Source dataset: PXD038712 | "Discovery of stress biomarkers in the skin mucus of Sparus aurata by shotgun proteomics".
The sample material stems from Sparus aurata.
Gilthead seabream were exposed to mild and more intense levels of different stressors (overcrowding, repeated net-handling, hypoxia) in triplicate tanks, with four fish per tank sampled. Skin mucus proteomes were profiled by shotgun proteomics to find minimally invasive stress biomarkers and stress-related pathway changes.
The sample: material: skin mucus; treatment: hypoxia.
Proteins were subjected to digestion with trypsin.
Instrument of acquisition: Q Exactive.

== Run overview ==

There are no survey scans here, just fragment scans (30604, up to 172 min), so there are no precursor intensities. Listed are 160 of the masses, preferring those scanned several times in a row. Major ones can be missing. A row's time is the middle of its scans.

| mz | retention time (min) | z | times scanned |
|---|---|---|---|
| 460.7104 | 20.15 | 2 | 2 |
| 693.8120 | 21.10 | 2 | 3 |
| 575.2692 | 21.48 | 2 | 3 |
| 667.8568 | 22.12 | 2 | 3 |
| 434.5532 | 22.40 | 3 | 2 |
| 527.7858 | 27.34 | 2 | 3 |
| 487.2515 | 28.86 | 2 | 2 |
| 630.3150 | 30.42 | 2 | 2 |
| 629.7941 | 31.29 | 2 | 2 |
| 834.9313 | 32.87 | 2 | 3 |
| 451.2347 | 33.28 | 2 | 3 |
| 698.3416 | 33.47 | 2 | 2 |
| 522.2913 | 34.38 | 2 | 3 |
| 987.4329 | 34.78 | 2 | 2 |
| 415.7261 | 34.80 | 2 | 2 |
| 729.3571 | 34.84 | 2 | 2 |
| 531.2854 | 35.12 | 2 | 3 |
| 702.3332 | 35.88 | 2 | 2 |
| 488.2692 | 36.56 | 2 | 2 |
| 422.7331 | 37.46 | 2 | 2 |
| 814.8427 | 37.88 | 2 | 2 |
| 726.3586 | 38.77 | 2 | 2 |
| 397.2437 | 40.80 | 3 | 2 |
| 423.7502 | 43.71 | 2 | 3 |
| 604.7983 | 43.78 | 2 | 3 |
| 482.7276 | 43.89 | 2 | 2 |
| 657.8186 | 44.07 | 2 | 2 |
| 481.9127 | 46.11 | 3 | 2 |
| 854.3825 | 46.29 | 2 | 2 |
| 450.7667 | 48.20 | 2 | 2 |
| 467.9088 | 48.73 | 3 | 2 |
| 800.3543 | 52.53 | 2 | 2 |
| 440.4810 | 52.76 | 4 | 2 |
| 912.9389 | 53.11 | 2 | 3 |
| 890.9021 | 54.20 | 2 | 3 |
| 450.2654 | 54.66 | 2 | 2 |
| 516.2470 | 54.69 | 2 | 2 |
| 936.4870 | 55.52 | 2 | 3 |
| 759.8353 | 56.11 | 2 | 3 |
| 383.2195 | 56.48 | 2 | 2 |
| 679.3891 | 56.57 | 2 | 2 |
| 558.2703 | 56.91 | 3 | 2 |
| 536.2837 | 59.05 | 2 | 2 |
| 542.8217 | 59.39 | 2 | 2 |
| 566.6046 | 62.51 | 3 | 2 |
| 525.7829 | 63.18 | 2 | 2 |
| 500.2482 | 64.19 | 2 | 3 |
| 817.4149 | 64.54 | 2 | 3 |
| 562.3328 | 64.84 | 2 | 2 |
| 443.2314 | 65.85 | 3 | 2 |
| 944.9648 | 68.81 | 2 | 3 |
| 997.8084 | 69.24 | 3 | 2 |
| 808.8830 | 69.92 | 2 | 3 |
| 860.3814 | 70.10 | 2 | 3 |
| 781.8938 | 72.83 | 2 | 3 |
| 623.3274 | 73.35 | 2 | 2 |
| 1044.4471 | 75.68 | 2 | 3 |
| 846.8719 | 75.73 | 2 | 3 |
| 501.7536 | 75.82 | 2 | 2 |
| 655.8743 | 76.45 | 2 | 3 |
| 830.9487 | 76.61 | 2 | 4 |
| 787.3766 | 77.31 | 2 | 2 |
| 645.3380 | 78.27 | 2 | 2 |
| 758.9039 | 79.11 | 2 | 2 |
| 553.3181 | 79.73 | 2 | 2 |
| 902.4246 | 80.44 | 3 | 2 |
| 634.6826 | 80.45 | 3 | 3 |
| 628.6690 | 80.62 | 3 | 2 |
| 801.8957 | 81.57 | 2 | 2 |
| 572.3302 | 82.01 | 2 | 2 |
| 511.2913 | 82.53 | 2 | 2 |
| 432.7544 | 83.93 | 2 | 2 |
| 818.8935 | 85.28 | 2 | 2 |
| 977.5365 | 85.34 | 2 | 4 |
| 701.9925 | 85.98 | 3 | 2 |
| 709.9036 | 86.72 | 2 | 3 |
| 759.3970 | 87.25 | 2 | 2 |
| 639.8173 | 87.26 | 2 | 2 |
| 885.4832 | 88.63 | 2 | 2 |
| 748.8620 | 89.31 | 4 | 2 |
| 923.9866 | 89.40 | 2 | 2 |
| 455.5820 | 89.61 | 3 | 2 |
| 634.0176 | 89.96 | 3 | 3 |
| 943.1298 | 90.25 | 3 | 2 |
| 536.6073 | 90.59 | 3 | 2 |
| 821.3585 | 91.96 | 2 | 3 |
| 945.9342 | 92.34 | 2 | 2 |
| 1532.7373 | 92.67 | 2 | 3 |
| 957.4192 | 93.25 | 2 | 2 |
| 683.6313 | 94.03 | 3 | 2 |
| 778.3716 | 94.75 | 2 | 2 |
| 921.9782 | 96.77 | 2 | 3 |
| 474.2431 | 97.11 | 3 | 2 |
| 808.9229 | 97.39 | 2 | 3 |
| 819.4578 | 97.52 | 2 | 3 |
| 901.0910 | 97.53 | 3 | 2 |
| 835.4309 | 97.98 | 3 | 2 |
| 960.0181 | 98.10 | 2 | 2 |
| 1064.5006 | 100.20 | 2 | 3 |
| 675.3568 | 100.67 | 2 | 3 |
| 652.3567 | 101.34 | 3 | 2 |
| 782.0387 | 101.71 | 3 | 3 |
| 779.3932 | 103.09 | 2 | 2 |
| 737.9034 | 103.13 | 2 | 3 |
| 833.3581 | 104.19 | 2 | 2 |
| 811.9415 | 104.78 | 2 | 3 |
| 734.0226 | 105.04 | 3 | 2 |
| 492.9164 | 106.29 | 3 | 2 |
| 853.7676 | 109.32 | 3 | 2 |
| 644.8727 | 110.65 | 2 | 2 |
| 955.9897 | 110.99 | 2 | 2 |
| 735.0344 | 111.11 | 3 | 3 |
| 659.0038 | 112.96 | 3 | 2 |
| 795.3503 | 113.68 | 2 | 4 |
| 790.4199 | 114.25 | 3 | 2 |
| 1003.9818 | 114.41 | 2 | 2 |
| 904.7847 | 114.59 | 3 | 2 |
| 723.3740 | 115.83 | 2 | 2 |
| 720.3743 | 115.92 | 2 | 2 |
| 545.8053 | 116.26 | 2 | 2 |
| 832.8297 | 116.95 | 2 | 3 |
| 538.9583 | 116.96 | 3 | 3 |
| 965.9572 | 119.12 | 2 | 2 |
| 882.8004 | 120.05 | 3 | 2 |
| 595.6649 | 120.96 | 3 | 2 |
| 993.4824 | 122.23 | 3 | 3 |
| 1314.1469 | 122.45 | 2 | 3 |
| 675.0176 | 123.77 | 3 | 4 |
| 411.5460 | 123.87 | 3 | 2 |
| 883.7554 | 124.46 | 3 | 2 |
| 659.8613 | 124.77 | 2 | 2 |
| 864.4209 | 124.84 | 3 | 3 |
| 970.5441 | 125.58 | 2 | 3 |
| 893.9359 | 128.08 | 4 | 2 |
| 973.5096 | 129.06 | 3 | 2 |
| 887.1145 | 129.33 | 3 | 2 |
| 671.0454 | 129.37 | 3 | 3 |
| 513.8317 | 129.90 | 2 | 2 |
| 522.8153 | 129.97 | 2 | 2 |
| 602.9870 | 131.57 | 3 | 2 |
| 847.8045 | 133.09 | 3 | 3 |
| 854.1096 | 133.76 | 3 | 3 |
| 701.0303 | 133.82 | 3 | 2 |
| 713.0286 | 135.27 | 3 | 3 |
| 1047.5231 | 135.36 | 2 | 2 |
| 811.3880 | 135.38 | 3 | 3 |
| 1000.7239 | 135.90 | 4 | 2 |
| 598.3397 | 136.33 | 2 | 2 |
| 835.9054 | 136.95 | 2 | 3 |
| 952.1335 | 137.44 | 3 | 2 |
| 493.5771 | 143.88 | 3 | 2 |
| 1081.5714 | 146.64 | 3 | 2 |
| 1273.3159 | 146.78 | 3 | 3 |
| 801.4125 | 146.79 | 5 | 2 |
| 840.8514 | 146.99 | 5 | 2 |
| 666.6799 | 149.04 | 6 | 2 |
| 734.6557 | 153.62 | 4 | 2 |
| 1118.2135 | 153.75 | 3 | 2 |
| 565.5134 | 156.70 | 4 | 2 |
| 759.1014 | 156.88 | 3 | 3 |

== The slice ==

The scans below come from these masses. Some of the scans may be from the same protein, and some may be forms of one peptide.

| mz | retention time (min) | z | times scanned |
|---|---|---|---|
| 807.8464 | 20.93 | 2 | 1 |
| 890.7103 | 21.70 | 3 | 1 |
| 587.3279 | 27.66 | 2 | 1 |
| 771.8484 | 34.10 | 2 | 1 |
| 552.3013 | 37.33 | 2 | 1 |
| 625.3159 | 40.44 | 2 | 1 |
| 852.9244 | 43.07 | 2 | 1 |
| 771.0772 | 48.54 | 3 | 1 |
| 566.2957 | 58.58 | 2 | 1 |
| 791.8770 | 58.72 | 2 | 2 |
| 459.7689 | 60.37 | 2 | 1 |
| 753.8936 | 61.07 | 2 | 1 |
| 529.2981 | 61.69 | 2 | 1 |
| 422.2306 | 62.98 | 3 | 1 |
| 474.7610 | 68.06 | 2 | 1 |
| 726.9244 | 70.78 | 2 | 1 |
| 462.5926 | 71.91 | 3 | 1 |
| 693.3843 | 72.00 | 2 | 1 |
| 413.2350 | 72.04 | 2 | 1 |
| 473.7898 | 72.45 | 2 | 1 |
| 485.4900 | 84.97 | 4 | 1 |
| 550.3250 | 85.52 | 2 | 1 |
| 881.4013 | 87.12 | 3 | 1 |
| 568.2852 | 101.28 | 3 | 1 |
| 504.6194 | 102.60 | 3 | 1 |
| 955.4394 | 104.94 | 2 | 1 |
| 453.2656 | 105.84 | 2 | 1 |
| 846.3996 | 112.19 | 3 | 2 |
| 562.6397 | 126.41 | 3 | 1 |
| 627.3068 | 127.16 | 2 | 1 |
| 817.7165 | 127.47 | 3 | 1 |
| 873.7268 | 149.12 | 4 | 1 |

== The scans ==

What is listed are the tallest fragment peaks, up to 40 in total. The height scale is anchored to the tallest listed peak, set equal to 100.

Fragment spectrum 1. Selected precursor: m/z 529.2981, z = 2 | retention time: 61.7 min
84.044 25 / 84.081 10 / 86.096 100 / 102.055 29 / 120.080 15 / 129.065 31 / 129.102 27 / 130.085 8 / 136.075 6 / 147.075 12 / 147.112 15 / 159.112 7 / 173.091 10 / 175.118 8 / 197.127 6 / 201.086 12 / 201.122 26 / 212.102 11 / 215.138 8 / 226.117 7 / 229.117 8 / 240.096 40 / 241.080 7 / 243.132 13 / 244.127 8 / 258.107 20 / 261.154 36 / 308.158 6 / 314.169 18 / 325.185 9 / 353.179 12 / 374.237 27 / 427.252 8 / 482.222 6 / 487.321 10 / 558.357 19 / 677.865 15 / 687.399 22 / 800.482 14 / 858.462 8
Fragment annotation: 147.112 is y1 | 261.154 is y2 | 374.237 is y3 | 487.321 is y4 | 558.357 is y5 | 687.399 is y6 | 800.482 is y7 | 258.107 is b2 | 129.102 is y1-H2O | 130.085 is y1-NH3 | 244.127 is y2-NH3 | 240.096 is b2-H2O | 241.080 is b2-NH3 | 353.179 is b3-H2O | 482.222 is b4-H2O | 102.055 is a1 | 173.091 is internal EA-CO | 201.086 is internal EA | 215.138 is internal IE-CO | 243.132 is internal IE | 314.169 is internal IEA | 427.252 is internal IEAI | 84.044 is Imm-E-H2O | 84.081 is Imm-K-NH3 | 86.096 is Imm-L/I
Candidate: EQIEAILNK - confident, 99%
Protein: aldose reductase (AKR1B1, A0A671YFB2)

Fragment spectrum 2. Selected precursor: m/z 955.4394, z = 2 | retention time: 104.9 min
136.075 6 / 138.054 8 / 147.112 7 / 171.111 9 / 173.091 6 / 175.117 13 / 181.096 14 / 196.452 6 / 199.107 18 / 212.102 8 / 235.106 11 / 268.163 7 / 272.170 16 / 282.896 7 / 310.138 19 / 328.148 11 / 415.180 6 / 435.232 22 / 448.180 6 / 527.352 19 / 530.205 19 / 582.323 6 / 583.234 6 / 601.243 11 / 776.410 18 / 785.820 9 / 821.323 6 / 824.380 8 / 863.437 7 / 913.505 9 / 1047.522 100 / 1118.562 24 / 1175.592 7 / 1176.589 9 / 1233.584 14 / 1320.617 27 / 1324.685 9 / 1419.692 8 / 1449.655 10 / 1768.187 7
Fragment annotation: 175.117 is y1 | 272.170 is y2 | 435.232 is y3 | 776.410 is y6 | 863.437 is y7 | 1047.522 is y9 | 1118.562 is y10 | 1233.584 is y11 | 1320.617 is y12 | 1449.655 is y13 | 824.380 is y15++ | 235.106 is a2 | 171.111 is internal PT-CO | 181.096 is internal PT-H2O | 199.107 is internal PT | 310.138 is internal PTE-H2O | 328.148 is internal PTE | 415.180 is internal PTES | 530.205 is internal PTESD | 601.243 is internal PTESDA | 136.075 is Imm-Y
Candidate: DFPTESDAPSSPMIYPR - confident, 99%
Protein: a variant or close relative of MHC class II alpha antigen (Spau-DAA, Q4U1B9)

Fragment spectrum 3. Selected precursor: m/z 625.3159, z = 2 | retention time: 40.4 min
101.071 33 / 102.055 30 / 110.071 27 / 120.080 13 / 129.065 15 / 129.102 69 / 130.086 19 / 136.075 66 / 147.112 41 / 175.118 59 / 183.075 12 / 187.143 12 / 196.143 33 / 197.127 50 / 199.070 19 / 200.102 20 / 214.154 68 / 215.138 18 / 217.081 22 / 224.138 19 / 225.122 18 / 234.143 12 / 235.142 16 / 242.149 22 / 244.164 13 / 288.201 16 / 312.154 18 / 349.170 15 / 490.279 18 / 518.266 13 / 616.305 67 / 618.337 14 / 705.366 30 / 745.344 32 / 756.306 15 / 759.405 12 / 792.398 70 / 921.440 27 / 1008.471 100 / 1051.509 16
Fragment annotation: 175.118 is y1 | 288.201 is y2 | 490.279 is y4 | 618.337 is y5 | 705.366 is y6 | 792.398 is y7 | 921.440 is y8 | 1008.471 is y9 | 242.149 is b2 | 224.138 is b2-H2O | 225.122 is b2-NH3 | 312.154 is b3-NH3 | 101.071 is a1 | 214.154 is a2 | 616.305 is prec-H2O++ | 199.070 is internal SE-H2O | 200.102 is internal QA | 217.081 is internal SE | 102.055 is Imm-E
Candidate: QLSESSQAMLR - confident, 99%
Protein: Tubulin-specific chaperone D (TBCD, A0A671Z015)

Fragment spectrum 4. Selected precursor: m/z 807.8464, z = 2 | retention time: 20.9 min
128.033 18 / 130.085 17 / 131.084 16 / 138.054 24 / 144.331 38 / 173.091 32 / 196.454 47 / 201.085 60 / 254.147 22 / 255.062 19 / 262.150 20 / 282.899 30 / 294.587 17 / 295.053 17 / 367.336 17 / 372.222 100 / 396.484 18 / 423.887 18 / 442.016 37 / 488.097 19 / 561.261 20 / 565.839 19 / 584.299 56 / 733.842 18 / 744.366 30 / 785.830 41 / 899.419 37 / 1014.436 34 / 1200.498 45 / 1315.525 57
Fragment annotation: 372.222 is y3 | 584.299 is y5 | 899.419 is y8 | 1014.436 is y9 | 1200.498 is y11 | 1315.525 is y12 | 201.085 is b2 | 130.085 is y1-NH3 | 173.091 is a2
Candidate: EAVDGEDNSNPDPQK - confident, 99%
Protein: Nucleolin-like (LOC115573135, A0A671XDQ5)

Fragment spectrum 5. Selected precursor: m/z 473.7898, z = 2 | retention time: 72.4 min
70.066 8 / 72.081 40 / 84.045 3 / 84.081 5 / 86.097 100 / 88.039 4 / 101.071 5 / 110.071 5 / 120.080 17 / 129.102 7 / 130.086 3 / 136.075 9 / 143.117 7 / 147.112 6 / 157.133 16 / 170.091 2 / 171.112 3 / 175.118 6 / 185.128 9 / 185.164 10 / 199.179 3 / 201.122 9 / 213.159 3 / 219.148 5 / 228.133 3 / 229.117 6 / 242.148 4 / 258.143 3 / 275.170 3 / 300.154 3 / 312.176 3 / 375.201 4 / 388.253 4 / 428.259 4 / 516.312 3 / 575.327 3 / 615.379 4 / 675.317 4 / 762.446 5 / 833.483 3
Fragment annotation: 147.112 is y1 | 275.170 is y2 | 388.253 is y3 | 516.312 is y4 | 615.379 is y5 | 762.446 is y6 | 833.483 is y7 | 185.128 is b2 | 129.102 is y1-H2O | 130.086 is y1-NH3 | 258.143 is y2-NH3 | 157.133 is a2 | 228.133 is internal VQ | 242.148 is internal QL | 375.201 is internal FVQ | 72.081 is Imm-V | 84.045 is Imm-Q-NH3 | 84.081 is Imm-K-NH3 | 86.097 is Imm-L/I | 101.071 is Imm-Q | 120.080 is Imm-F
Candidate: LAFVQLQK - confident, 99%
Protein: NACHT, LRR and PYD domains-containing protein 5-like (LOC115590254, A0A671TP04)

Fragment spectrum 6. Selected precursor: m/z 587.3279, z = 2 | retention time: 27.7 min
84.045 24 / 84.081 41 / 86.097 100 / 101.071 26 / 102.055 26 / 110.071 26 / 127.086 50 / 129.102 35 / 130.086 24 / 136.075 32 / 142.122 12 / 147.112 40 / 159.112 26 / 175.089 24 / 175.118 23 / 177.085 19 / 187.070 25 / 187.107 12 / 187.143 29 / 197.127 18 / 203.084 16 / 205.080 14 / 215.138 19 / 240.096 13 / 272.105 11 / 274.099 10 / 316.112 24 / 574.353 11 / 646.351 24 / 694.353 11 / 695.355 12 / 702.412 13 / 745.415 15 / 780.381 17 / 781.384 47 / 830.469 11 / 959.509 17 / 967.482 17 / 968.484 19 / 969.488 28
Fragment annotation: 147.112 is y1 | 574.353 is y5 | 702.412 is y6 | 830.469 is y7 | 959.509 is y8 | 215.138 is b2 | 129.102 is y1-H2O | 130.086 is y1-NH3 | 197.127 is b2-H2O | 187.143 is a2 | 84.045 is Imm-E-H2O | 84.081 is Imm-K-NH3 | 86.097 is Imm-L/I | 101.071 is Imm-Q | 102.055 is Imm-E
Candidate: LTEQQSQLVK - confident, 99%
Protein: Calmodulin regulated spectrin associated protein family member 3 (CAMSAP3, A0A671XFQ8)

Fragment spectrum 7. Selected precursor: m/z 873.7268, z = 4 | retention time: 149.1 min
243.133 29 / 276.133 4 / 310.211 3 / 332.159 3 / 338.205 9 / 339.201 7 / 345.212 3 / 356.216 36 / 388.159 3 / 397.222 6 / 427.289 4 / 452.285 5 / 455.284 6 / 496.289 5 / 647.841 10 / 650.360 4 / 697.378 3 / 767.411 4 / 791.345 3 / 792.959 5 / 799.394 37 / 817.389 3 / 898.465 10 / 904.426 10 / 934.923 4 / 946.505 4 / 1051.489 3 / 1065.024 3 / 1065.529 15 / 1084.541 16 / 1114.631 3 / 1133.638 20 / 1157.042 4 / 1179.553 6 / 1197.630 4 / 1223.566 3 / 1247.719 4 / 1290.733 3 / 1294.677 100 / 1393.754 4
Fragment annotation: 767.411 is y7 | 1133.638 is y11 | 792.959 is y15++ | 650.360 is b6 | 946.505 is b9
Candidate: ALHNLTPQAPDYMAATVLPQLLPVAVGIDLHGR - tentative, 60%
Protein: Tubulin-specific chaperone D (TBCD, A0A671Z015), if the peptide is right
Probable co-eluting peptide: FRC[+57.0215]PETLFQPSFIGMESAGIHETTYNSIMK (4+), giving 791.345 is b6 | 904.426 is b7 | 1179.553 is b9 | 1223.566 is y10

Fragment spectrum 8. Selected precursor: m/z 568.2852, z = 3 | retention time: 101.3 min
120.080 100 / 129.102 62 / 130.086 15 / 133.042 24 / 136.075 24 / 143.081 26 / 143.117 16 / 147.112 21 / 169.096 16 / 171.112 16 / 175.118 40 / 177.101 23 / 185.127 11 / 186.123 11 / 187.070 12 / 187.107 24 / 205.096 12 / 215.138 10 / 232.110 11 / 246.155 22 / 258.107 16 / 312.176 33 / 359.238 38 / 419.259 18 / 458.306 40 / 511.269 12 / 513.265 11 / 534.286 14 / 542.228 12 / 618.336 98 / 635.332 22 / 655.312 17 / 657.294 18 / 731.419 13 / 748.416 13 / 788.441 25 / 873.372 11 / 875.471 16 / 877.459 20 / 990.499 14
Fragment annotation: 175.118 is y1 | 246.155 is y2 | 359.238 is y3 | 458.306 is y4 | 618.336 is y5 | 731.419 is y6 | 788.441 is y7 | 875.471 is y8 | 990.499 is y9 | 143.081 is b2 | 513.265 is b6 | 186.123 is a3 | 258.107 is internal AGE | 133.042 is Imm-C(cam)
Candidate: AAAGELAEDSGLC[+57.0215]VLAR - confident, 99%
Protein: EF-hand domain family, member D2 (EFHD2, A0A671TVG7)

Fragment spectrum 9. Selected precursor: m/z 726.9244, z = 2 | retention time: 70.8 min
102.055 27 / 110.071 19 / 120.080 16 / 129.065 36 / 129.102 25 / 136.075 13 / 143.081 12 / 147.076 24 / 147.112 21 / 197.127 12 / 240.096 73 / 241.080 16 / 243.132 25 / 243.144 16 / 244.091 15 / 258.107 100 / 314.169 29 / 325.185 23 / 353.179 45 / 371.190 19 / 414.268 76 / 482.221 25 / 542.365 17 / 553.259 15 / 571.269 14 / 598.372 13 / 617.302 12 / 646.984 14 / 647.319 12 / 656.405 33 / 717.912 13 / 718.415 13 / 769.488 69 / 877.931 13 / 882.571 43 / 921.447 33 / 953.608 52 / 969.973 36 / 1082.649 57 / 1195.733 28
Against scan 1, the neutral mass is about 395.25 Da heavier. Shared peaks include scan 1's b2 and y1. Moved by the same mass: scan 1's y2 to 656.405 (y6 here), y3 to 769.488 (y7 here), y4 to 882.571 (y8 here), y5 to 953.608 (y9 here), y6 to 1082.649 (y10 here).
Fragment annotation: 147.112 is y1 | 414.268 is y4 | 542.365 is y5 | 656.405 is y6 | 769.488 is y7 | 882.571 is y8 | 953.608 is y9 | 1082.649 is y10 | 1195.733 is y11 | 598.372 is y11++ | 258.107 is b2 | 371.190 is b3 | 571.269 is b5 | 129.102 is y1-H2O | 240.096 is b2-H2O | 241.080 is b2-NH3 | 353.179 is b3-H2O | 482.221 is b4-H2O | 553.259 is b5-H2O | 102.055 is a1 | 717.912 is prec-H2O++ | 243.132 is internal IE | 243.144 is internal NK | 314.169 is internal IEA | 718.415 is prec-H2O++ iso1
Candidate: EQIEAILNKPGLK - confident, 99%
Protein: aldose reductase (AKR1B1, A0A671YFB2)

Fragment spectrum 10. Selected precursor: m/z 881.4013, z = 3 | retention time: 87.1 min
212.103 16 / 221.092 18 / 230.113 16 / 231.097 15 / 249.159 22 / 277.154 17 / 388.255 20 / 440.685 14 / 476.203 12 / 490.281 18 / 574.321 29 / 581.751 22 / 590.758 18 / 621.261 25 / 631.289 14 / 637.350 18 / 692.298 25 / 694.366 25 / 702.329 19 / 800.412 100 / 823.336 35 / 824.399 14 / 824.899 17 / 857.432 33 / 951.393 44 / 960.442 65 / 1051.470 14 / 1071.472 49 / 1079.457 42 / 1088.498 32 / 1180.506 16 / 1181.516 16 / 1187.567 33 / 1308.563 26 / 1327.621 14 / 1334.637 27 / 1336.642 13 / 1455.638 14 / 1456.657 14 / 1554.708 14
Fragment annotation: 388.255 is y3 | 574.321 is y5 | 800.412 is y7 | 960.442 is y8 | 1088.498 is y9 | 1187.567 is y10 | 1334.637 is y11 | 621.261 is b5 | 692.298 is b6 | 823.336 is b7 | 440.685 is b8++ | 951.393 is b9 | 476.203 is b9++ | 1079.457 is b10 | 1180.506 is b11 | 590.758 is b11++ | 1308.563 is b12 | 1455.638 is b13 | 1554.708 is b14 | 1071.472 is y9-NH3 | 581.751 is b11-H2O++ | 212.103 is internal QT-H2O | 230.113 is internal QT | 1181.516 is b11 iso1
Candidate: ARDYDAMGAQTQFVQC[+57.0215]PEGELQK - confident, 99%
Protein: RuvB-like helicase (RUVBL2, A0A671U7G8)

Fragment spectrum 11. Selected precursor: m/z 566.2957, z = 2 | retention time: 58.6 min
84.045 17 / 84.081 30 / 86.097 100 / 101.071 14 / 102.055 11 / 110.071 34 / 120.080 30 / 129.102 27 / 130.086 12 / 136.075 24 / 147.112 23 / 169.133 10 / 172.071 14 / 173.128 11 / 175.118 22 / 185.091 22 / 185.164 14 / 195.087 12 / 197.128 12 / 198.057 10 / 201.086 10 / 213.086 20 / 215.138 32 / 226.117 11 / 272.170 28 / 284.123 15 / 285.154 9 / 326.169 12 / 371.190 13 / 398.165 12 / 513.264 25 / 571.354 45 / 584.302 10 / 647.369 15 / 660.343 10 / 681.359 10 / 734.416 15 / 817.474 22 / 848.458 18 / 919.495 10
Fragment annotation: 175.118 is y1 | 571.354 is y5 | 734.416 is y6 | 848.458 is y7 | 919.495 is y8 | 213.086 is b2 | 284.123 is b3 | 398.165 is b4 | 185.091 is a2 | 86.097 is Imm-L/I | 136.075 is Imm-Y
Candidate: DPANYPVSIR - confident, 99%
Protein: Trafficking protein particle complex subunit (TRAPPC4, A0A671V2A3)

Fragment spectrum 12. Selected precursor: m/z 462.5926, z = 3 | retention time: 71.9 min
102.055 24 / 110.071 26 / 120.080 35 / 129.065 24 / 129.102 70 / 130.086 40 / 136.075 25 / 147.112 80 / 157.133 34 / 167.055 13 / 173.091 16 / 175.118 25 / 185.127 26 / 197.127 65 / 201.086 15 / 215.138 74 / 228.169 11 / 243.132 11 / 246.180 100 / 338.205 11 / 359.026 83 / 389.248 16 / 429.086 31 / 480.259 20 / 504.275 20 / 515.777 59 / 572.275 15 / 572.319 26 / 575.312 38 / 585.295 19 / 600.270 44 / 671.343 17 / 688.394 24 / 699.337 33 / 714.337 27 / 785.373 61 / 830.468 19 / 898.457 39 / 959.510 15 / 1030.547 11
Fragment annotation: 147.112 is y1 | 246.180 is y2 | 830.468 is y7 | 959.510 is y8 | 480.259 is y8++ | 1030.547 is y9 | 515.777 is y9++ | 572.319 is y10++ | 243.132 is b2 | 129.102 is y1-H2O | 130.086 is y1-NH3 | 228.169 is y2-H2O | 338.205 is b3-H2O | 504.275 is b9-H2O++ | 102.055 is a1 | 215.138 is a2
Candidate: EILAEAERLDVK - confident, 99%
Protein: Eukaryotic translation initiation factor 5 (EIF5, A0A671WK97)

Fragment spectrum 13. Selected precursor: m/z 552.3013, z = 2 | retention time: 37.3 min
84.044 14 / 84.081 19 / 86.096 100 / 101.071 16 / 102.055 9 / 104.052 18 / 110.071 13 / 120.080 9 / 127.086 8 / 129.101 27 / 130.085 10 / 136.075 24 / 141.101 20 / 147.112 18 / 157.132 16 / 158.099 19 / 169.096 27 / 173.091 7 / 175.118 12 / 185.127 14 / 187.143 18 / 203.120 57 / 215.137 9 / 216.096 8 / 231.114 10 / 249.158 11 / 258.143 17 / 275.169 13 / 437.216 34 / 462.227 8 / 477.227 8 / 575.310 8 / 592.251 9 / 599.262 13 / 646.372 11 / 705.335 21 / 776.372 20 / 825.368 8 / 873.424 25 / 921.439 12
Fragment annotation: 147.112 is y1 | 185.127 is b2 | 129.101 is y1-H2O | 130.085 is y1-NH3 | 157.132 is a2 | 84.044 is Imm-Q-NH3 | 84.081 is Imm-K-NH3 | 86.096 is Imm-L/I | 101.071 is Imm-Q | 104.052 is Imm-M
Candidate: IAQNMLSQAK - doubtful, 30% or EASGITSPTLK - doubtful, 25%
The evidence is split between these peptides.
Protein: Spectrin repeat containing, nuclear envelope 1b (syne1b, A0A671XKE3), if the peptide is right

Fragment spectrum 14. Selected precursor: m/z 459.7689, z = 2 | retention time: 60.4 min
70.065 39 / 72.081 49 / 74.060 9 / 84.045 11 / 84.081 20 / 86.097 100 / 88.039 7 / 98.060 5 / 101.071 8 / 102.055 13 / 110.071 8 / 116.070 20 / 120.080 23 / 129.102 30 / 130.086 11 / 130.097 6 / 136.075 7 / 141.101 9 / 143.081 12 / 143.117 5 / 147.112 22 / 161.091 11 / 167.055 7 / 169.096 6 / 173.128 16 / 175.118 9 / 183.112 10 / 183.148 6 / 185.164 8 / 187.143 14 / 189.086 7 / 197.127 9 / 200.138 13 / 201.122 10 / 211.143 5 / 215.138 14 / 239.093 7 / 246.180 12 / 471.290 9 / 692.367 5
Fragment annotation: 147.112 is y1 | 246.180 is y2 | 169.096 is b2 | 129.102 is y1-H2O | 130.086 is y1-NH3 | 141.101 is a2 | 183.148 is internal PL-CO | 211.143 is internal PL | 70.065 is Imm-P | 72.081 is Imm-V | 84.081 is Imm-K-NH3 | 86.097 is Imm-L/I | 88.039 is Imm-D | 136.075 is Imm-Y
Candidate: APLIYDVK - fairly confident, 90%
Protein: Leucine rich repeat containing 47 (LRRC47, A0A671U3E4)

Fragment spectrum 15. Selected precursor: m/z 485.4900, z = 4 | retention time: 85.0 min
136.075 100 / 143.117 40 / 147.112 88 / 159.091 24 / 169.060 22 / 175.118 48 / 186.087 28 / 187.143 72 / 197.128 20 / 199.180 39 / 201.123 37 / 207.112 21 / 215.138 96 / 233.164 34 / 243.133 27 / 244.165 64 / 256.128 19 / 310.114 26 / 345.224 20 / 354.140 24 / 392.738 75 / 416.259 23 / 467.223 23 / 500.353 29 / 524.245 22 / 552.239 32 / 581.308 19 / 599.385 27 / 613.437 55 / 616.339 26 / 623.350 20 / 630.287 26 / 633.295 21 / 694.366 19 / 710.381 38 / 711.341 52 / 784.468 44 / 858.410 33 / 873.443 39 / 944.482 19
Fragment annotation: 147.112 is y1 | 244.165 is y2 | 623.350 is y5 | 710.381 is y6 | 873.443 is y7 | 944.482 is y8 | 243.133 is b2 | 552.239 is b5 | 215.138 is a2 | 524.245 is a5 | 310.114 is internal GDH | 354.140 is internal SHE | 467.223 is internal SHEL | 136.075 is Imm-Y
Candidate: IEGDHIVC[+57.0215]AAYSHELPK - confident, 99%
Protein: Large ribosomal subunit protein uL18 (RPL5, A0A671XQT6)

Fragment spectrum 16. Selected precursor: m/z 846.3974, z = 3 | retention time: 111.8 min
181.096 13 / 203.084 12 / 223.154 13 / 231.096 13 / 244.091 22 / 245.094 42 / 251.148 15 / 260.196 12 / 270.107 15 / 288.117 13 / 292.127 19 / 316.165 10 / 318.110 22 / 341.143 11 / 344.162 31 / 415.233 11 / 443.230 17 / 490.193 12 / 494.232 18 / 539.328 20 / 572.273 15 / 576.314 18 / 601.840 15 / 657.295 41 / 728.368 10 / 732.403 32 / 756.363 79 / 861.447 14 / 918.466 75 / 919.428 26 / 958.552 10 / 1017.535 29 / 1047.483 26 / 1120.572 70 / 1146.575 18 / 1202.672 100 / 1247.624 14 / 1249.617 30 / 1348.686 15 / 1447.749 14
Fragment annotation: 260.196 is y2 | 576.314 is y5 | 732.403 is y7 | 861.447 is y8 | 918.466 is y9 | 1017.535 is y10 | 1146.575 is y11 | 1247.624 is y12 | 251.148 is b2 | 494.232 is b5 | 657.295 is b6 | 756.363 is b7 | 919.428 is b8 | 1047.483 is b9 | 223.154 is a2 | 728.368 is a7 | 231.096 is internal ET | 244.091 is internal NE | 292.127 is internal YQ | 316.165 is internal AMI
Candidate: HIDGAYVYQNETEVGEGVNAMIK - fairly confident, 90%
Protein: aldose reductase (AKR1B1, A0A671YFB2)
Probable co-eluting peptide: MADTAPFAVQAEVTLK (2+), giving 203.084 is b2 | 318.110 is b3 | 490.193 is b5 | 958.552 is y9 | 1202.672 is y11

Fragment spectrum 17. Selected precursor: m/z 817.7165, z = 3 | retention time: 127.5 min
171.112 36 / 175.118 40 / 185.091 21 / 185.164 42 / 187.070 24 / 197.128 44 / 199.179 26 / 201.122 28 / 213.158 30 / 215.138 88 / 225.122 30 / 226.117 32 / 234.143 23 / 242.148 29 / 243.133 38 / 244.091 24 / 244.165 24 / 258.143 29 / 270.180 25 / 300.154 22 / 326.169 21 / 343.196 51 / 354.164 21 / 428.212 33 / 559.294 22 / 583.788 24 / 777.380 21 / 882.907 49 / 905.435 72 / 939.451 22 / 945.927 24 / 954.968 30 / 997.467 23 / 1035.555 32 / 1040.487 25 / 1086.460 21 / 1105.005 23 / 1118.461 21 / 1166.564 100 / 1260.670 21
Fragment annotation: 175.118 is y1 | 1166.564 is y11 | 583.788 is y11++ | 882.907 is y16++ | 939.451 is y17++ | 1040.487 is y19++ | 1105.005 is y20++ | 243.133 is b2 | 343.196 is y6-H2O++ | 225.122 is b2-H2O | 354.164 is b3-H2O | 215.138 is a2 | 300.154 is internal IEG
Candidate: ELESDIEGFQHPGHGDLTGWAR - fairly confident, 90%
Protein: Uracil-DNA glycosylase (UNG, A0A671XGT1)

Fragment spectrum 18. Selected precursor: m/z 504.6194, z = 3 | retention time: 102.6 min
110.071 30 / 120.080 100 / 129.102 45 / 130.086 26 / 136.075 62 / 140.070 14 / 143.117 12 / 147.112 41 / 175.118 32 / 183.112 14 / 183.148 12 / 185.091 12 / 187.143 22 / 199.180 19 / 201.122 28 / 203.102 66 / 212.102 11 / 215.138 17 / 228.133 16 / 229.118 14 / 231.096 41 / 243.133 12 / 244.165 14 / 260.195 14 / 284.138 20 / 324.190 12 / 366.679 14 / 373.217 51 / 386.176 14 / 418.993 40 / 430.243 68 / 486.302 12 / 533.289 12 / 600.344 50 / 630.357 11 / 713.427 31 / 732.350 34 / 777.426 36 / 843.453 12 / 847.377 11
Fragment annotation: 175.118 is y1 | 373.217 is y3 | 486.302 is y4 | 600.344 is y5 | 713.427 is y6 | 229.118 is b2 | 324.190 is b3-H2O | 201.122 is a2
Candidate: EVLASEAVLNIPTR - fairly confident, 90%
Protein: CWF19-like protein 1 (CWF19L1, A0A671YAG3)

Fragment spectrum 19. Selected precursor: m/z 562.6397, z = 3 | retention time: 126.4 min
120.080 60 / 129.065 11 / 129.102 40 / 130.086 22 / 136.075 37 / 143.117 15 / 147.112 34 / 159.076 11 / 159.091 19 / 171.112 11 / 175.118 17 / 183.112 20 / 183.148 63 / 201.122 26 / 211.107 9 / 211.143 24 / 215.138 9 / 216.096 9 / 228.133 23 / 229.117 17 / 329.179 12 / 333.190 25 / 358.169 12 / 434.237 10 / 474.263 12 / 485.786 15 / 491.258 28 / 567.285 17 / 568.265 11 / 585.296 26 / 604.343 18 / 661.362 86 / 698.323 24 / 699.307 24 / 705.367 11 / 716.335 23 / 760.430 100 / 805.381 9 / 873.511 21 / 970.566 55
Fragment annotation: 147.112 is y1 | 333.190 is y2 | 434.237 is y3 | 491.258 is y4 | 604.343 is y5 | 661.362 is y6 | 760.430 is y7 | 873.511 is y8 | 970.566 is y9 | 485.786 is y9++ | 228.133 is b2 | 329.179 is b3 | 585.296 is b6 | 716.335 is b7 | 129.102 is y1-H2O | 130.086 is y1-NH3 | 211.107 is b2-NH3 | 567.285 is b6-H2O | 568.265 is b6-NH3 | 698.323 is b7-H2O | 699.307 is b7-NH3 | 129.065 is internal GA | 143.117 is internal GL-CO | 159.076 is internal TG | 171.112 is internal GL | 183.148 is internal PI-CO | 211.143 is internal PI | 216.096 is internal NT | 358.169 is internal TGAQ | 159.091 is Imm-W
Candidate: LNTGAQMPIVGLGTWK - confident, 99%
Protein: aldose reductase (AKR1B1, A0A671YFB2)

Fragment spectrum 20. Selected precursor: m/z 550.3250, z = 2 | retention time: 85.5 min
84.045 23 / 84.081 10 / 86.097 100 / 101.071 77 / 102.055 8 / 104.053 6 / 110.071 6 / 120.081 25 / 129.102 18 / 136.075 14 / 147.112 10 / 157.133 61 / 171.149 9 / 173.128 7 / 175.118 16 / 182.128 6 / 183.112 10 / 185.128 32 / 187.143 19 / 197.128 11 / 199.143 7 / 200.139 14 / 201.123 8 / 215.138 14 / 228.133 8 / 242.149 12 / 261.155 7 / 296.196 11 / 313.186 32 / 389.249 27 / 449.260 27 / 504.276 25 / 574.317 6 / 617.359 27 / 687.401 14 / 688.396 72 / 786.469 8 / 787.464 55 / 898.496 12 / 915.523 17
Fragment annotation: 175.118 is y1 | 389.249 is y3 | 504.276 is y4 | 617.359 is y5 | 688.396 is y6 | 787.464 is y7 | 915.523 is y8 | 185.128 is b2 | 313.186 is b3 | 898.496 is y8-NH3 | 449.260 is y8-H2O++ | 157.133 is a2 | 187.143 is internal TL-CO | 197.128 is internal TL-H2O | 200.139 is internal QV-CO | 215.138 is internal TL | 228.133 is internal QV | 242.149 is internal LQ | 84.045 is Imm-Q-NH3 | 86.097 is Imm-L/I | 101.071 is Imm-Q
Candidate: ALQVALDTLR - confident, 99%
Protein: Pyrin domain-containing protein (LOC115567531, A0A671Y321)

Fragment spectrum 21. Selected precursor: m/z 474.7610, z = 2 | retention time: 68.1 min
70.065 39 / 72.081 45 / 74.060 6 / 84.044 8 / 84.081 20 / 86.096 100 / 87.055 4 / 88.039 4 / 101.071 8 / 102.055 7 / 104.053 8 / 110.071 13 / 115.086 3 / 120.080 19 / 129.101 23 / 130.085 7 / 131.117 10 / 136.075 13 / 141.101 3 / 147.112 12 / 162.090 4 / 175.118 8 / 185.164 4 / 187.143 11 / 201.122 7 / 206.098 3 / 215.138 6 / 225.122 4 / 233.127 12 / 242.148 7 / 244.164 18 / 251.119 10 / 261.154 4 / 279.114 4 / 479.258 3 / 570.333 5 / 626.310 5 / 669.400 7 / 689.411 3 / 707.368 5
Fragment annotation: 147.112 is y1 | 261.154 is y2 | 479.258 is y4 | 707.368 is y6 | 242.148 is b2 | 129.101 is y1-H2O | 130.085 is y1-NH3 | 225.122 is b2-NH3 | 84.044 is Imm-Q-NH3 | 84.081 is Imm-K-NH3 | 86.096 is Imm-L/I | 87.055 is Imm-N | 88.039 is Imm-D | 101.071 is Imm-Q | 120.080 is Imm-F
Candidate: LQLDFANK - fairly confident, 95%
Protein: NACHT, LRR and PYD domains-containing protein 5-like (LOC115590254, A0A671TP04)

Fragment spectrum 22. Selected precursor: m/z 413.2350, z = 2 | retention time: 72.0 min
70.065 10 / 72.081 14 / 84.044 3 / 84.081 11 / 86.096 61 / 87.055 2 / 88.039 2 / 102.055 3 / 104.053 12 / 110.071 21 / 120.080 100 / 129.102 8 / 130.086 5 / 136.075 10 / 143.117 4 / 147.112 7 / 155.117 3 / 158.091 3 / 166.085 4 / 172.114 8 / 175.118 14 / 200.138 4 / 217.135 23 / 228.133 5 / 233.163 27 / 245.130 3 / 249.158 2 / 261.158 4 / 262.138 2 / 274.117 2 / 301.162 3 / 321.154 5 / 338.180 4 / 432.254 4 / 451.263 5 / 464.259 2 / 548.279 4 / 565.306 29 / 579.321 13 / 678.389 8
Fragment annotation: nothing assigned
Candidate: no reliable match

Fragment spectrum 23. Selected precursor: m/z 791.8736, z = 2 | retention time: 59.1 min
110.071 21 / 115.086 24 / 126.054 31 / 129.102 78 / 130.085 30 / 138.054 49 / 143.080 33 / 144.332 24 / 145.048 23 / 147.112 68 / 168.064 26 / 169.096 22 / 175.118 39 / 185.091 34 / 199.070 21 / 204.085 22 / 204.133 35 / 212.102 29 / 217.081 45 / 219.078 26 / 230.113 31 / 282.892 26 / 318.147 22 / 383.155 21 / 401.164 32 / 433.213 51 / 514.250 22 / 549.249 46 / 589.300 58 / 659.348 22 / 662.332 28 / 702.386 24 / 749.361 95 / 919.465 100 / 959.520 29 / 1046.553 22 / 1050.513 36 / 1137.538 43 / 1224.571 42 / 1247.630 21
Fragment annotation: 147.112 is y1 | 204.133 is y2 | 549.249 is y5 | 662.332 is y6 | 749.361 is y7 | 919.465 is y9 | 1050.513 is y10 | 1137.538 is y11 | 1224.571 is y12 | 143.080 is b2 | 230.113 is b3 | 129.102 is y1-H2O | 130.085 is y1-NH3 | 212.102 is b3-H2O | 115.086 is a2 | 199.070 is internal SE-H2O | 217.081 is internal SE | 219.078 is internal SM
Candidate: AASESSMGISLSEEGK - fairly confident, 90%
Protein: Nucleoprotein TPR (TPR, A0A671WMD6)

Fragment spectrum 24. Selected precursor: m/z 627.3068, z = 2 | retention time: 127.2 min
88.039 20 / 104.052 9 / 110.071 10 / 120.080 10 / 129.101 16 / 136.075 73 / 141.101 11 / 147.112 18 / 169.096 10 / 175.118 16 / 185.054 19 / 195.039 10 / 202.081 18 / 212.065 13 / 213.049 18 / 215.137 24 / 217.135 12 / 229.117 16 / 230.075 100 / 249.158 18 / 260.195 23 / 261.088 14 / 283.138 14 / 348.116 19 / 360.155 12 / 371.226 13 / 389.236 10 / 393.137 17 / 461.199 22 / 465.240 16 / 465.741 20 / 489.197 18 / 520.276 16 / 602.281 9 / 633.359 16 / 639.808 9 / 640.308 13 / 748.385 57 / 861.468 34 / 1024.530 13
Fragment annotation: 147.112 is y1 | 260.195 is y2 | 389.236 is y3 | 520.276 is y4 | 633.359 is y5 | 748.385 is y6 | 861.468 is y7 | 1024.530 is y8 | 230.075 is b2 | 393.137 is b3 | 129.101 is y1-H2O | 371.226 is y3-H2O | 212.065 is b2-H2O | 213.049 is b2-NH3 | 489.197 is b4-NH3 | 88.039 is a1 | 202.081 is a2 | 229.117 is internal ID | 261.088 is internal ME | 360.155 is internal DLM | 104.052 is Imm-M | 136.075 is Imm-Y
Candidate: DNYIDLMELK - confident, 99%
Protein: EF-hand domain family, member D2 (EFHD2, A0A671TVG7)

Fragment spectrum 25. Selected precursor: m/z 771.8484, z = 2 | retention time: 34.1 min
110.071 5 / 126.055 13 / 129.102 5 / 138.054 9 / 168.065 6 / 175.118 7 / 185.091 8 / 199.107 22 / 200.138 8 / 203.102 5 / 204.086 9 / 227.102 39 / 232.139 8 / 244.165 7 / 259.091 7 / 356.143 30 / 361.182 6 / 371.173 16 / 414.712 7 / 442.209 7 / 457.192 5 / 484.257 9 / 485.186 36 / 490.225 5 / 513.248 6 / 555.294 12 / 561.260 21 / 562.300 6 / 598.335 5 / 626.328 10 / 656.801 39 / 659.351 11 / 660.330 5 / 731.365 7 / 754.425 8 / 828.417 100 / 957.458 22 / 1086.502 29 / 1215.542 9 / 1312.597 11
Fragment annotation: 175.118 is y1 | 232.139 is y2 | 361.182 is y3 | 490.225 is y4 | 561.260 is y5 | 660.330 is y6 | 731.365 is y7 | 828.417 is y8 | 414.712 is y8++ | 957.458 is y9 | 1086.502 is y10 | 1215.542 is y11 | 1312.597 is y12 | 656.801 is y12++ | 457.192 is b4 | 203.102 is a2 | 199.107 is internal TP | 227.102 is internal PE | 259.091 is internal EE | 356.143 is internal PEE | 485.186 is internal PEEE
Candidate: ETPEEEPAVAEEGR - confident, 99%
Protein: Pre-mRNA-splicing factor 38B (prpf38b, A0A671WNU9)

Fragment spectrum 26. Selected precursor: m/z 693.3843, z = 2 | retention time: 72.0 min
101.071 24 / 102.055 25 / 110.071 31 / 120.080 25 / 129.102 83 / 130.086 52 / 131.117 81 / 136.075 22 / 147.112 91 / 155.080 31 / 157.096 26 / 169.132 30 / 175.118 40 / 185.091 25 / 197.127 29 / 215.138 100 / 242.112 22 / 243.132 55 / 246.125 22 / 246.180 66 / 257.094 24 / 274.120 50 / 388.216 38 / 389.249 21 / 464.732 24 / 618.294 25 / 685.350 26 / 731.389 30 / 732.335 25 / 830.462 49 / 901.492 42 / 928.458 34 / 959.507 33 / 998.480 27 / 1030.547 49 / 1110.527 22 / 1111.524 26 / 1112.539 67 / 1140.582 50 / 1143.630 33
The same neutral mass as scan 12, at another charge and at about the same time. Shared peaks include that scan's b2, y1, y2, y7, y8 and y9.
Fragment annotation: 147.112 is y1 | 246.180 is y2 | 830.462 is y7 | 959.507 is y8 | 1030.547 is y9 | 1143.630 is y10 | 243.132 is b2 | 1140.582 is b10 | 129.102 is y1-H2O | 130.086 is y1-NH3 | 102.055 is a1 | 215.138 is a2
Candidate: EILAEAERLDVK - confident, 99%
Protein: Eukaryotic translation initiation factor 5 (EIF5, A0A671WK97)

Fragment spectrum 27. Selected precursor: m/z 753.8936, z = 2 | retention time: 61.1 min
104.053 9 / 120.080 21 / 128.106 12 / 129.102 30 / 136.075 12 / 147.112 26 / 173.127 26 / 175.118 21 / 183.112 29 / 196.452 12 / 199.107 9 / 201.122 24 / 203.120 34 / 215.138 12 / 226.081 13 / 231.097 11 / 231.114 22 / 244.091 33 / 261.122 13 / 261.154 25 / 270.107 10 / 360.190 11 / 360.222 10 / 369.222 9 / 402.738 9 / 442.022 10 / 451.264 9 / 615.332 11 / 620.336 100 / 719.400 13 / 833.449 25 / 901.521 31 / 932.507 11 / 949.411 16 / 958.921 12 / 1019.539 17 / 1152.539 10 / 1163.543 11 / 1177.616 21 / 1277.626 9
Fragment annotation: 147.112 is y1 | 261.154 is y2 | 360.222 is y3 | 620.336 is y5 | 719.400 is y6 | 833.449 is y7 | 932.507 is y8 | 1019.539 is y9 | 1177.616 is y11 | 201.122 is b2 | 129.102 is y1-H2O | 183.112 is b2-H2O | 173.127 is a2 | 231.097 is internal TE | 261.122 is internal PY | 360.190 is internal VPY | 136.075 is Imm-Y
Candidate: VTEGTSVNVPYVNK - confident, 99%
Protein: MHC class II alpha antigen (Spau-DAA, Q4U1B9)

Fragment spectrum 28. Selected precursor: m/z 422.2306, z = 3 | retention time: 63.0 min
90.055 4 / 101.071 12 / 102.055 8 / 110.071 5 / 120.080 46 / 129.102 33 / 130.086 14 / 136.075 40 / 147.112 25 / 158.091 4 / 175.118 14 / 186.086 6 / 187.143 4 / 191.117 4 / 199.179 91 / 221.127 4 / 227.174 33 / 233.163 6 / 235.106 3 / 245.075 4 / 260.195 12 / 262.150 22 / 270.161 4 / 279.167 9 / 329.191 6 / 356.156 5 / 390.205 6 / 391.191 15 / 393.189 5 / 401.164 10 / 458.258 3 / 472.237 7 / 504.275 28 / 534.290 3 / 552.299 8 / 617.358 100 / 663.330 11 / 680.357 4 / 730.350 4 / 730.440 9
Fragment annotation: 147.112 is y1 | 260.195 is y2 | 552.299 is y4 | 680.357 is y5 | 472.237 is b4 | 129.102 is y1-H2O | 130.086 is y1-NH3 | 534.290 is y4-H2O | 663.330 is y5-NH3 | 101.071 is Imm-Q | 102.055 is Imm-E | 136.075 is Imm-Y
Candidate: VKDEIQEYLK - confident, 99%
Protein: NACHT, LRR and PYD domains-containing protein 5-like (LOC115590254, A0A671TP04)

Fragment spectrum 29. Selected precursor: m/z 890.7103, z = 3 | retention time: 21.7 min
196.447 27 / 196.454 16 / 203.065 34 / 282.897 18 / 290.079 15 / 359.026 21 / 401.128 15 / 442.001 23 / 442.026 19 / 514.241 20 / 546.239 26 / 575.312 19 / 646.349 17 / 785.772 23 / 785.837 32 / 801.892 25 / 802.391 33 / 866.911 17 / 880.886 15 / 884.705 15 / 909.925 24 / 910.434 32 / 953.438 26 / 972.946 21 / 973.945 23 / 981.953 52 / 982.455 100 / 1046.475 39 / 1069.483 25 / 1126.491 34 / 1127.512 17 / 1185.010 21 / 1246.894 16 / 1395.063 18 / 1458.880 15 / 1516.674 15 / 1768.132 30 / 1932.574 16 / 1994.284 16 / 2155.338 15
Fragment annotation: 575.312 is y5 | 646.349 is y6 | 801.892 is y14++ | 909.925 is y16++ | 953.438 is y17++ | 981.953 is y18++ | 1046.475 is y19++ | 1126.491 is y20++ | 203.065 is b2 | 972.946 is y18-H2O++ | 401.128 is b4-H2O | 884.705 is prec-H2O+++ | 802.391 is y14++ iso1 | 910.434 is y16++ iso1 | 982.455 is y18++ iso1
Candidate: SDTDC[+57.0215]EGSSESENQRENVAQTAQK - fairly confident, 90%
Protein: DIS3-like exonuclease 2 (dis3l2, A0A671VHZ4)

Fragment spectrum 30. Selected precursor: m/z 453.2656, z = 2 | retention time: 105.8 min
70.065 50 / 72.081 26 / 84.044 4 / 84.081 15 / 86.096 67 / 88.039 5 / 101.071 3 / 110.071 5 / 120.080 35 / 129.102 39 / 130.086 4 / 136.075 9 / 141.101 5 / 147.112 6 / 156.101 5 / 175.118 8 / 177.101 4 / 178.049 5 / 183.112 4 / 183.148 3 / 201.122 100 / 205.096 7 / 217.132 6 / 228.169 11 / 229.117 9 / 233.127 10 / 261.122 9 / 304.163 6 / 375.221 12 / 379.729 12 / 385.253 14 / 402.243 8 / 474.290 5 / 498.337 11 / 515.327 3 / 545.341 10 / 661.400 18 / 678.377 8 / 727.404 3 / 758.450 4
Fragment annotation: 175.118 is y1 | 385.253 is y3 | 498.337 is y4 | 661.400 is y5 | 758.450 is y6 | 379.729 is y6++ | 217.132 is a2 | 233.127 is internal PY-CO | 261.122 is internal PY | 70.065 is Imm-P | 86.096 is Imm-L/I | 120.080 is Imm-F | 136.075 is Imm-Y
Candidate: FPYLPLR - confident, 99%
Protein: NACHT, LRR and PYD domains-containing protein 5-like (LOC115590254, A0A671TP04)

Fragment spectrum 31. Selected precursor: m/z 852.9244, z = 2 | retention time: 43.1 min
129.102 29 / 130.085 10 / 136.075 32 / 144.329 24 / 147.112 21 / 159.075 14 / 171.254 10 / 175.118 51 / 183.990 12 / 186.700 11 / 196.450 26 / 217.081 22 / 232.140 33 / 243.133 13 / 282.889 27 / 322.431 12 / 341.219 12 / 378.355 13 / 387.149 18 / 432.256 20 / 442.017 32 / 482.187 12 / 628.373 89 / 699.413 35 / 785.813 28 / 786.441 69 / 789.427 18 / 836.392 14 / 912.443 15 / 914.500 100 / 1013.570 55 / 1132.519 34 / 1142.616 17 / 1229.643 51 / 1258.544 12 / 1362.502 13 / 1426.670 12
Fragment annotation: 175.118 is y1 | 232.140 is y2 | 432.256 is y4 | 628.373 is y6 | 699.413 is y7 | 786.441 is y8 | 914.500 is y9 | 1013.570 is y10 | 1142.616 is y11 | 1229.643 is y12 | 159.075 is b2 | 217.081 is internal ES
Candidate: ASSTESEVQSAPVTVGR - confident, 99%
Protein: Serine/threonine-protein kinase WNK4 (wnk4a, A0A671YCH3)

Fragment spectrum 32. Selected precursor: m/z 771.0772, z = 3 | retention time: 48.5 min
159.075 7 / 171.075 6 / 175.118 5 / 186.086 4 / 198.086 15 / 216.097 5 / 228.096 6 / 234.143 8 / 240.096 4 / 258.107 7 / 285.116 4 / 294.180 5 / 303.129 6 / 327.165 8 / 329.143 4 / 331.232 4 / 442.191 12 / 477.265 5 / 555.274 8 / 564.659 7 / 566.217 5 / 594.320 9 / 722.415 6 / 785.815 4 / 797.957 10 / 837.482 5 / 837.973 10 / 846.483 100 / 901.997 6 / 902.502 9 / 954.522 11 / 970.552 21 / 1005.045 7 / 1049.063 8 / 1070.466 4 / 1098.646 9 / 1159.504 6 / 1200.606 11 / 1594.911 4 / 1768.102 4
Fragment annotation: 234.143 is y2 | 477.265 is y5 | 970.552 is y10 | 1098.646 is y11 | 1594.911 is y16 | 797.957 is y16++ | 846.483 is y17++ | 954.522 is y19++ | 1005.045 is y20++ | 216.097 is b3 | 303.129 is b4 | 837.482 is y17-H2O++ | 837.973 is y17-NH3++ | 901.997 is y18-H2O++ | 198.086 is b3-H2O | 285.116 is b4-H2O | 159.075 is internal SA | 186.086 is internal AN | 594.320 is internal PPTANI | 902.502 is y18-H2O++ iso1
Candidate: GSASTSEPPTANIKPTPVVATASK - fairly confident, 90%
Protein: Nucleoprotein TPR (TPR, A0A671WMD6)

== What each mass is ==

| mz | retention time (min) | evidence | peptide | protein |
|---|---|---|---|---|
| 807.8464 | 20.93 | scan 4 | EAVDGEDNSNPDPQK | Nucleolin-like (A0A671XDQ5) |
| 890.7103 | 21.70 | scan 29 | SDTDC[+57.0215]EGSSESENQRENVAQTAQK | dis3l2 |
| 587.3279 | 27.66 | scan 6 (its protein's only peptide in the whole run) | LTEQQSQLVK | CAMSAP3 (rests on one peptide) |
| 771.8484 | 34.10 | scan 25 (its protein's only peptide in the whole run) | ETPEEEPAVAEEGR | prpf38b (rests on one peptide) |
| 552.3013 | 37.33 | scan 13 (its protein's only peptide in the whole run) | IAQNMLSQAK (only a guess) | syne1b, if the peptide is right (rests on one peptide) |
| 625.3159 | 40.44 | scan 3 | QLSESSQAMLR | TBCD |
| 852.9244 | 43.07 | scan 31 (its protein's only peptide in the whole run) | ASSTESEVQSAPVTVGR | wnk4a (rests on one peptide) |
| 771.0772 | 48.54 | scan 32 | GSASTSEPPTANIKPTPVVATASK | TPR |
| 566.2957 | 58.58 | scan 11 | DPANYPVSIR | TRAPPC4 |
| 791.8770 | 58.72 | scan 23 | AASESSMGISLSEEGK | TPR |
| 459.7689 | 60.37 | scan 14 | APLIYDVK | LRRC47 |
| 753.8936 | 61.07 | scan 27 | VTEGTSVNVPYVNK | Spau-DAA |
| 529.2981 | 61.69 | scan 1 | EQIEAILNK | AKR1B1 |
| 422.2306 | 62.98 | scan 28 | VKDEIQEYLK | NACHT, LRR and PYD domains-containing protein 5-like (A0A671TP04) |
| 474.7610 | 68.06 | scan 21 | LQLDFANK | NACHT, LRR and PYD domains-containing protein 5-like (A0A671TP04) |
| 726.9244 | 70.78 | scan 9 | EQIEAILNKPGLK | AKR1B1 |
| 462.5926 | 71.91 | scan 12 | EILAEAERLDVK | EIF5 |
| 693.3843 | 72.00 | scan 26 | EILAEAERLDVK | EIF5 |
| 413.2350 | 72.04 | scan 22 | unlabelled | - |
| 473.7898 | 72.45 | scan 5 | LAFVQLQK | NACHT, LRR and PYD domains-containing protein 5-like (A0A671TP04) |
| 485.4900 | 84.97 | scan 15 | IEGDHIVC[+57.0215]AAYSHELPK | RPL5 |
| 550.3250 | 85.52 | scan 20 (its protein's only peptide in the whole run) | ALQVALDTLR | Pyrin domain-containing protein (A0A671Y321) (rests on one peptide) |
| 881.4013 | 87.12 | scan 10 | ARDYDAMGAQTQFVQC[+57.0215]PEGELQK | RUVBL2 |
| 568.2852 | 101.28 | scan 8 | AAAGELAEDSGLC[+57.0215]VLAR | EFHD2 |
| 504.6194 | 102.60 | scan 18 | EVLASEAVLNIPTR | CWF19L1 |
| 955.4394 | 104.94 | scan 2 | DFPTESDAPSSPMIYPR | a variant or close relative of Spau-DAA |
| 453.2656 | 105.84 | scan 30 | FPYLPLR | NACHT, LRR and PYD domains-containing protein 5-like (A0A671TP04) |
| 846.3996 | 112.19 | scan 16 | HIDGAYVYQNETEVGEGVNAMIK | AKR1B1 |
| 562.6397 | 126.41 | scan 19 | LNTGAQMPIVGLGTWK | AKR1B1 |
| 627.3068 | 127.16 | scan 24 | DNYIDLMELK | EFHD2 |
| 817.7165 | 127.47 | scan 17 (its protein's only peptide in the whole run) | ELESDIEGFQHPGHGDLTGWAR | UNG (rests on one peptide) |
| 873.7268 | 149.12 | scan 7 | ALHNLTPQAPDYMAATVLPQLLPVAVGIDLHGR (uncertain) | TBCD, if the peptide is right |

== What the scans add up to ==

- Scans 1, 9, 16 and 19: 4 peptides of aldose reductase (AKR1B1, A0A671YFB2). These scans cover residues 23-38, 58-80 and 181-193 of its 332 residues.
- Scans 2 and 27: 2 peptides of MHC class II alpha antigen (Spau-DAA, Q4U1B9) or of its close relatives.
- Scans 5, 21, 28 and 30: 4 peptides of NACHT, LRR and PYD domains-containing protein 5-like (LOC115590254, A0A671TP04). These scans cover residues 313-320, 485-492, 663-672 and 749-755 of its 1038 residues.
- Scans 8 and 24: 2 peptides of EF-hand domain family, member D2 (EFHD2, A0A671TVG7). These scans cover residues 102-111 and 153-169 of its 233 residues.
- Scans 23 and 32: 2 peptides of Nucleoprotein TPR (TPR, A0A671WMD6). These scans cover residues 1136-1151 and 1615-1638 of its 2277 residues.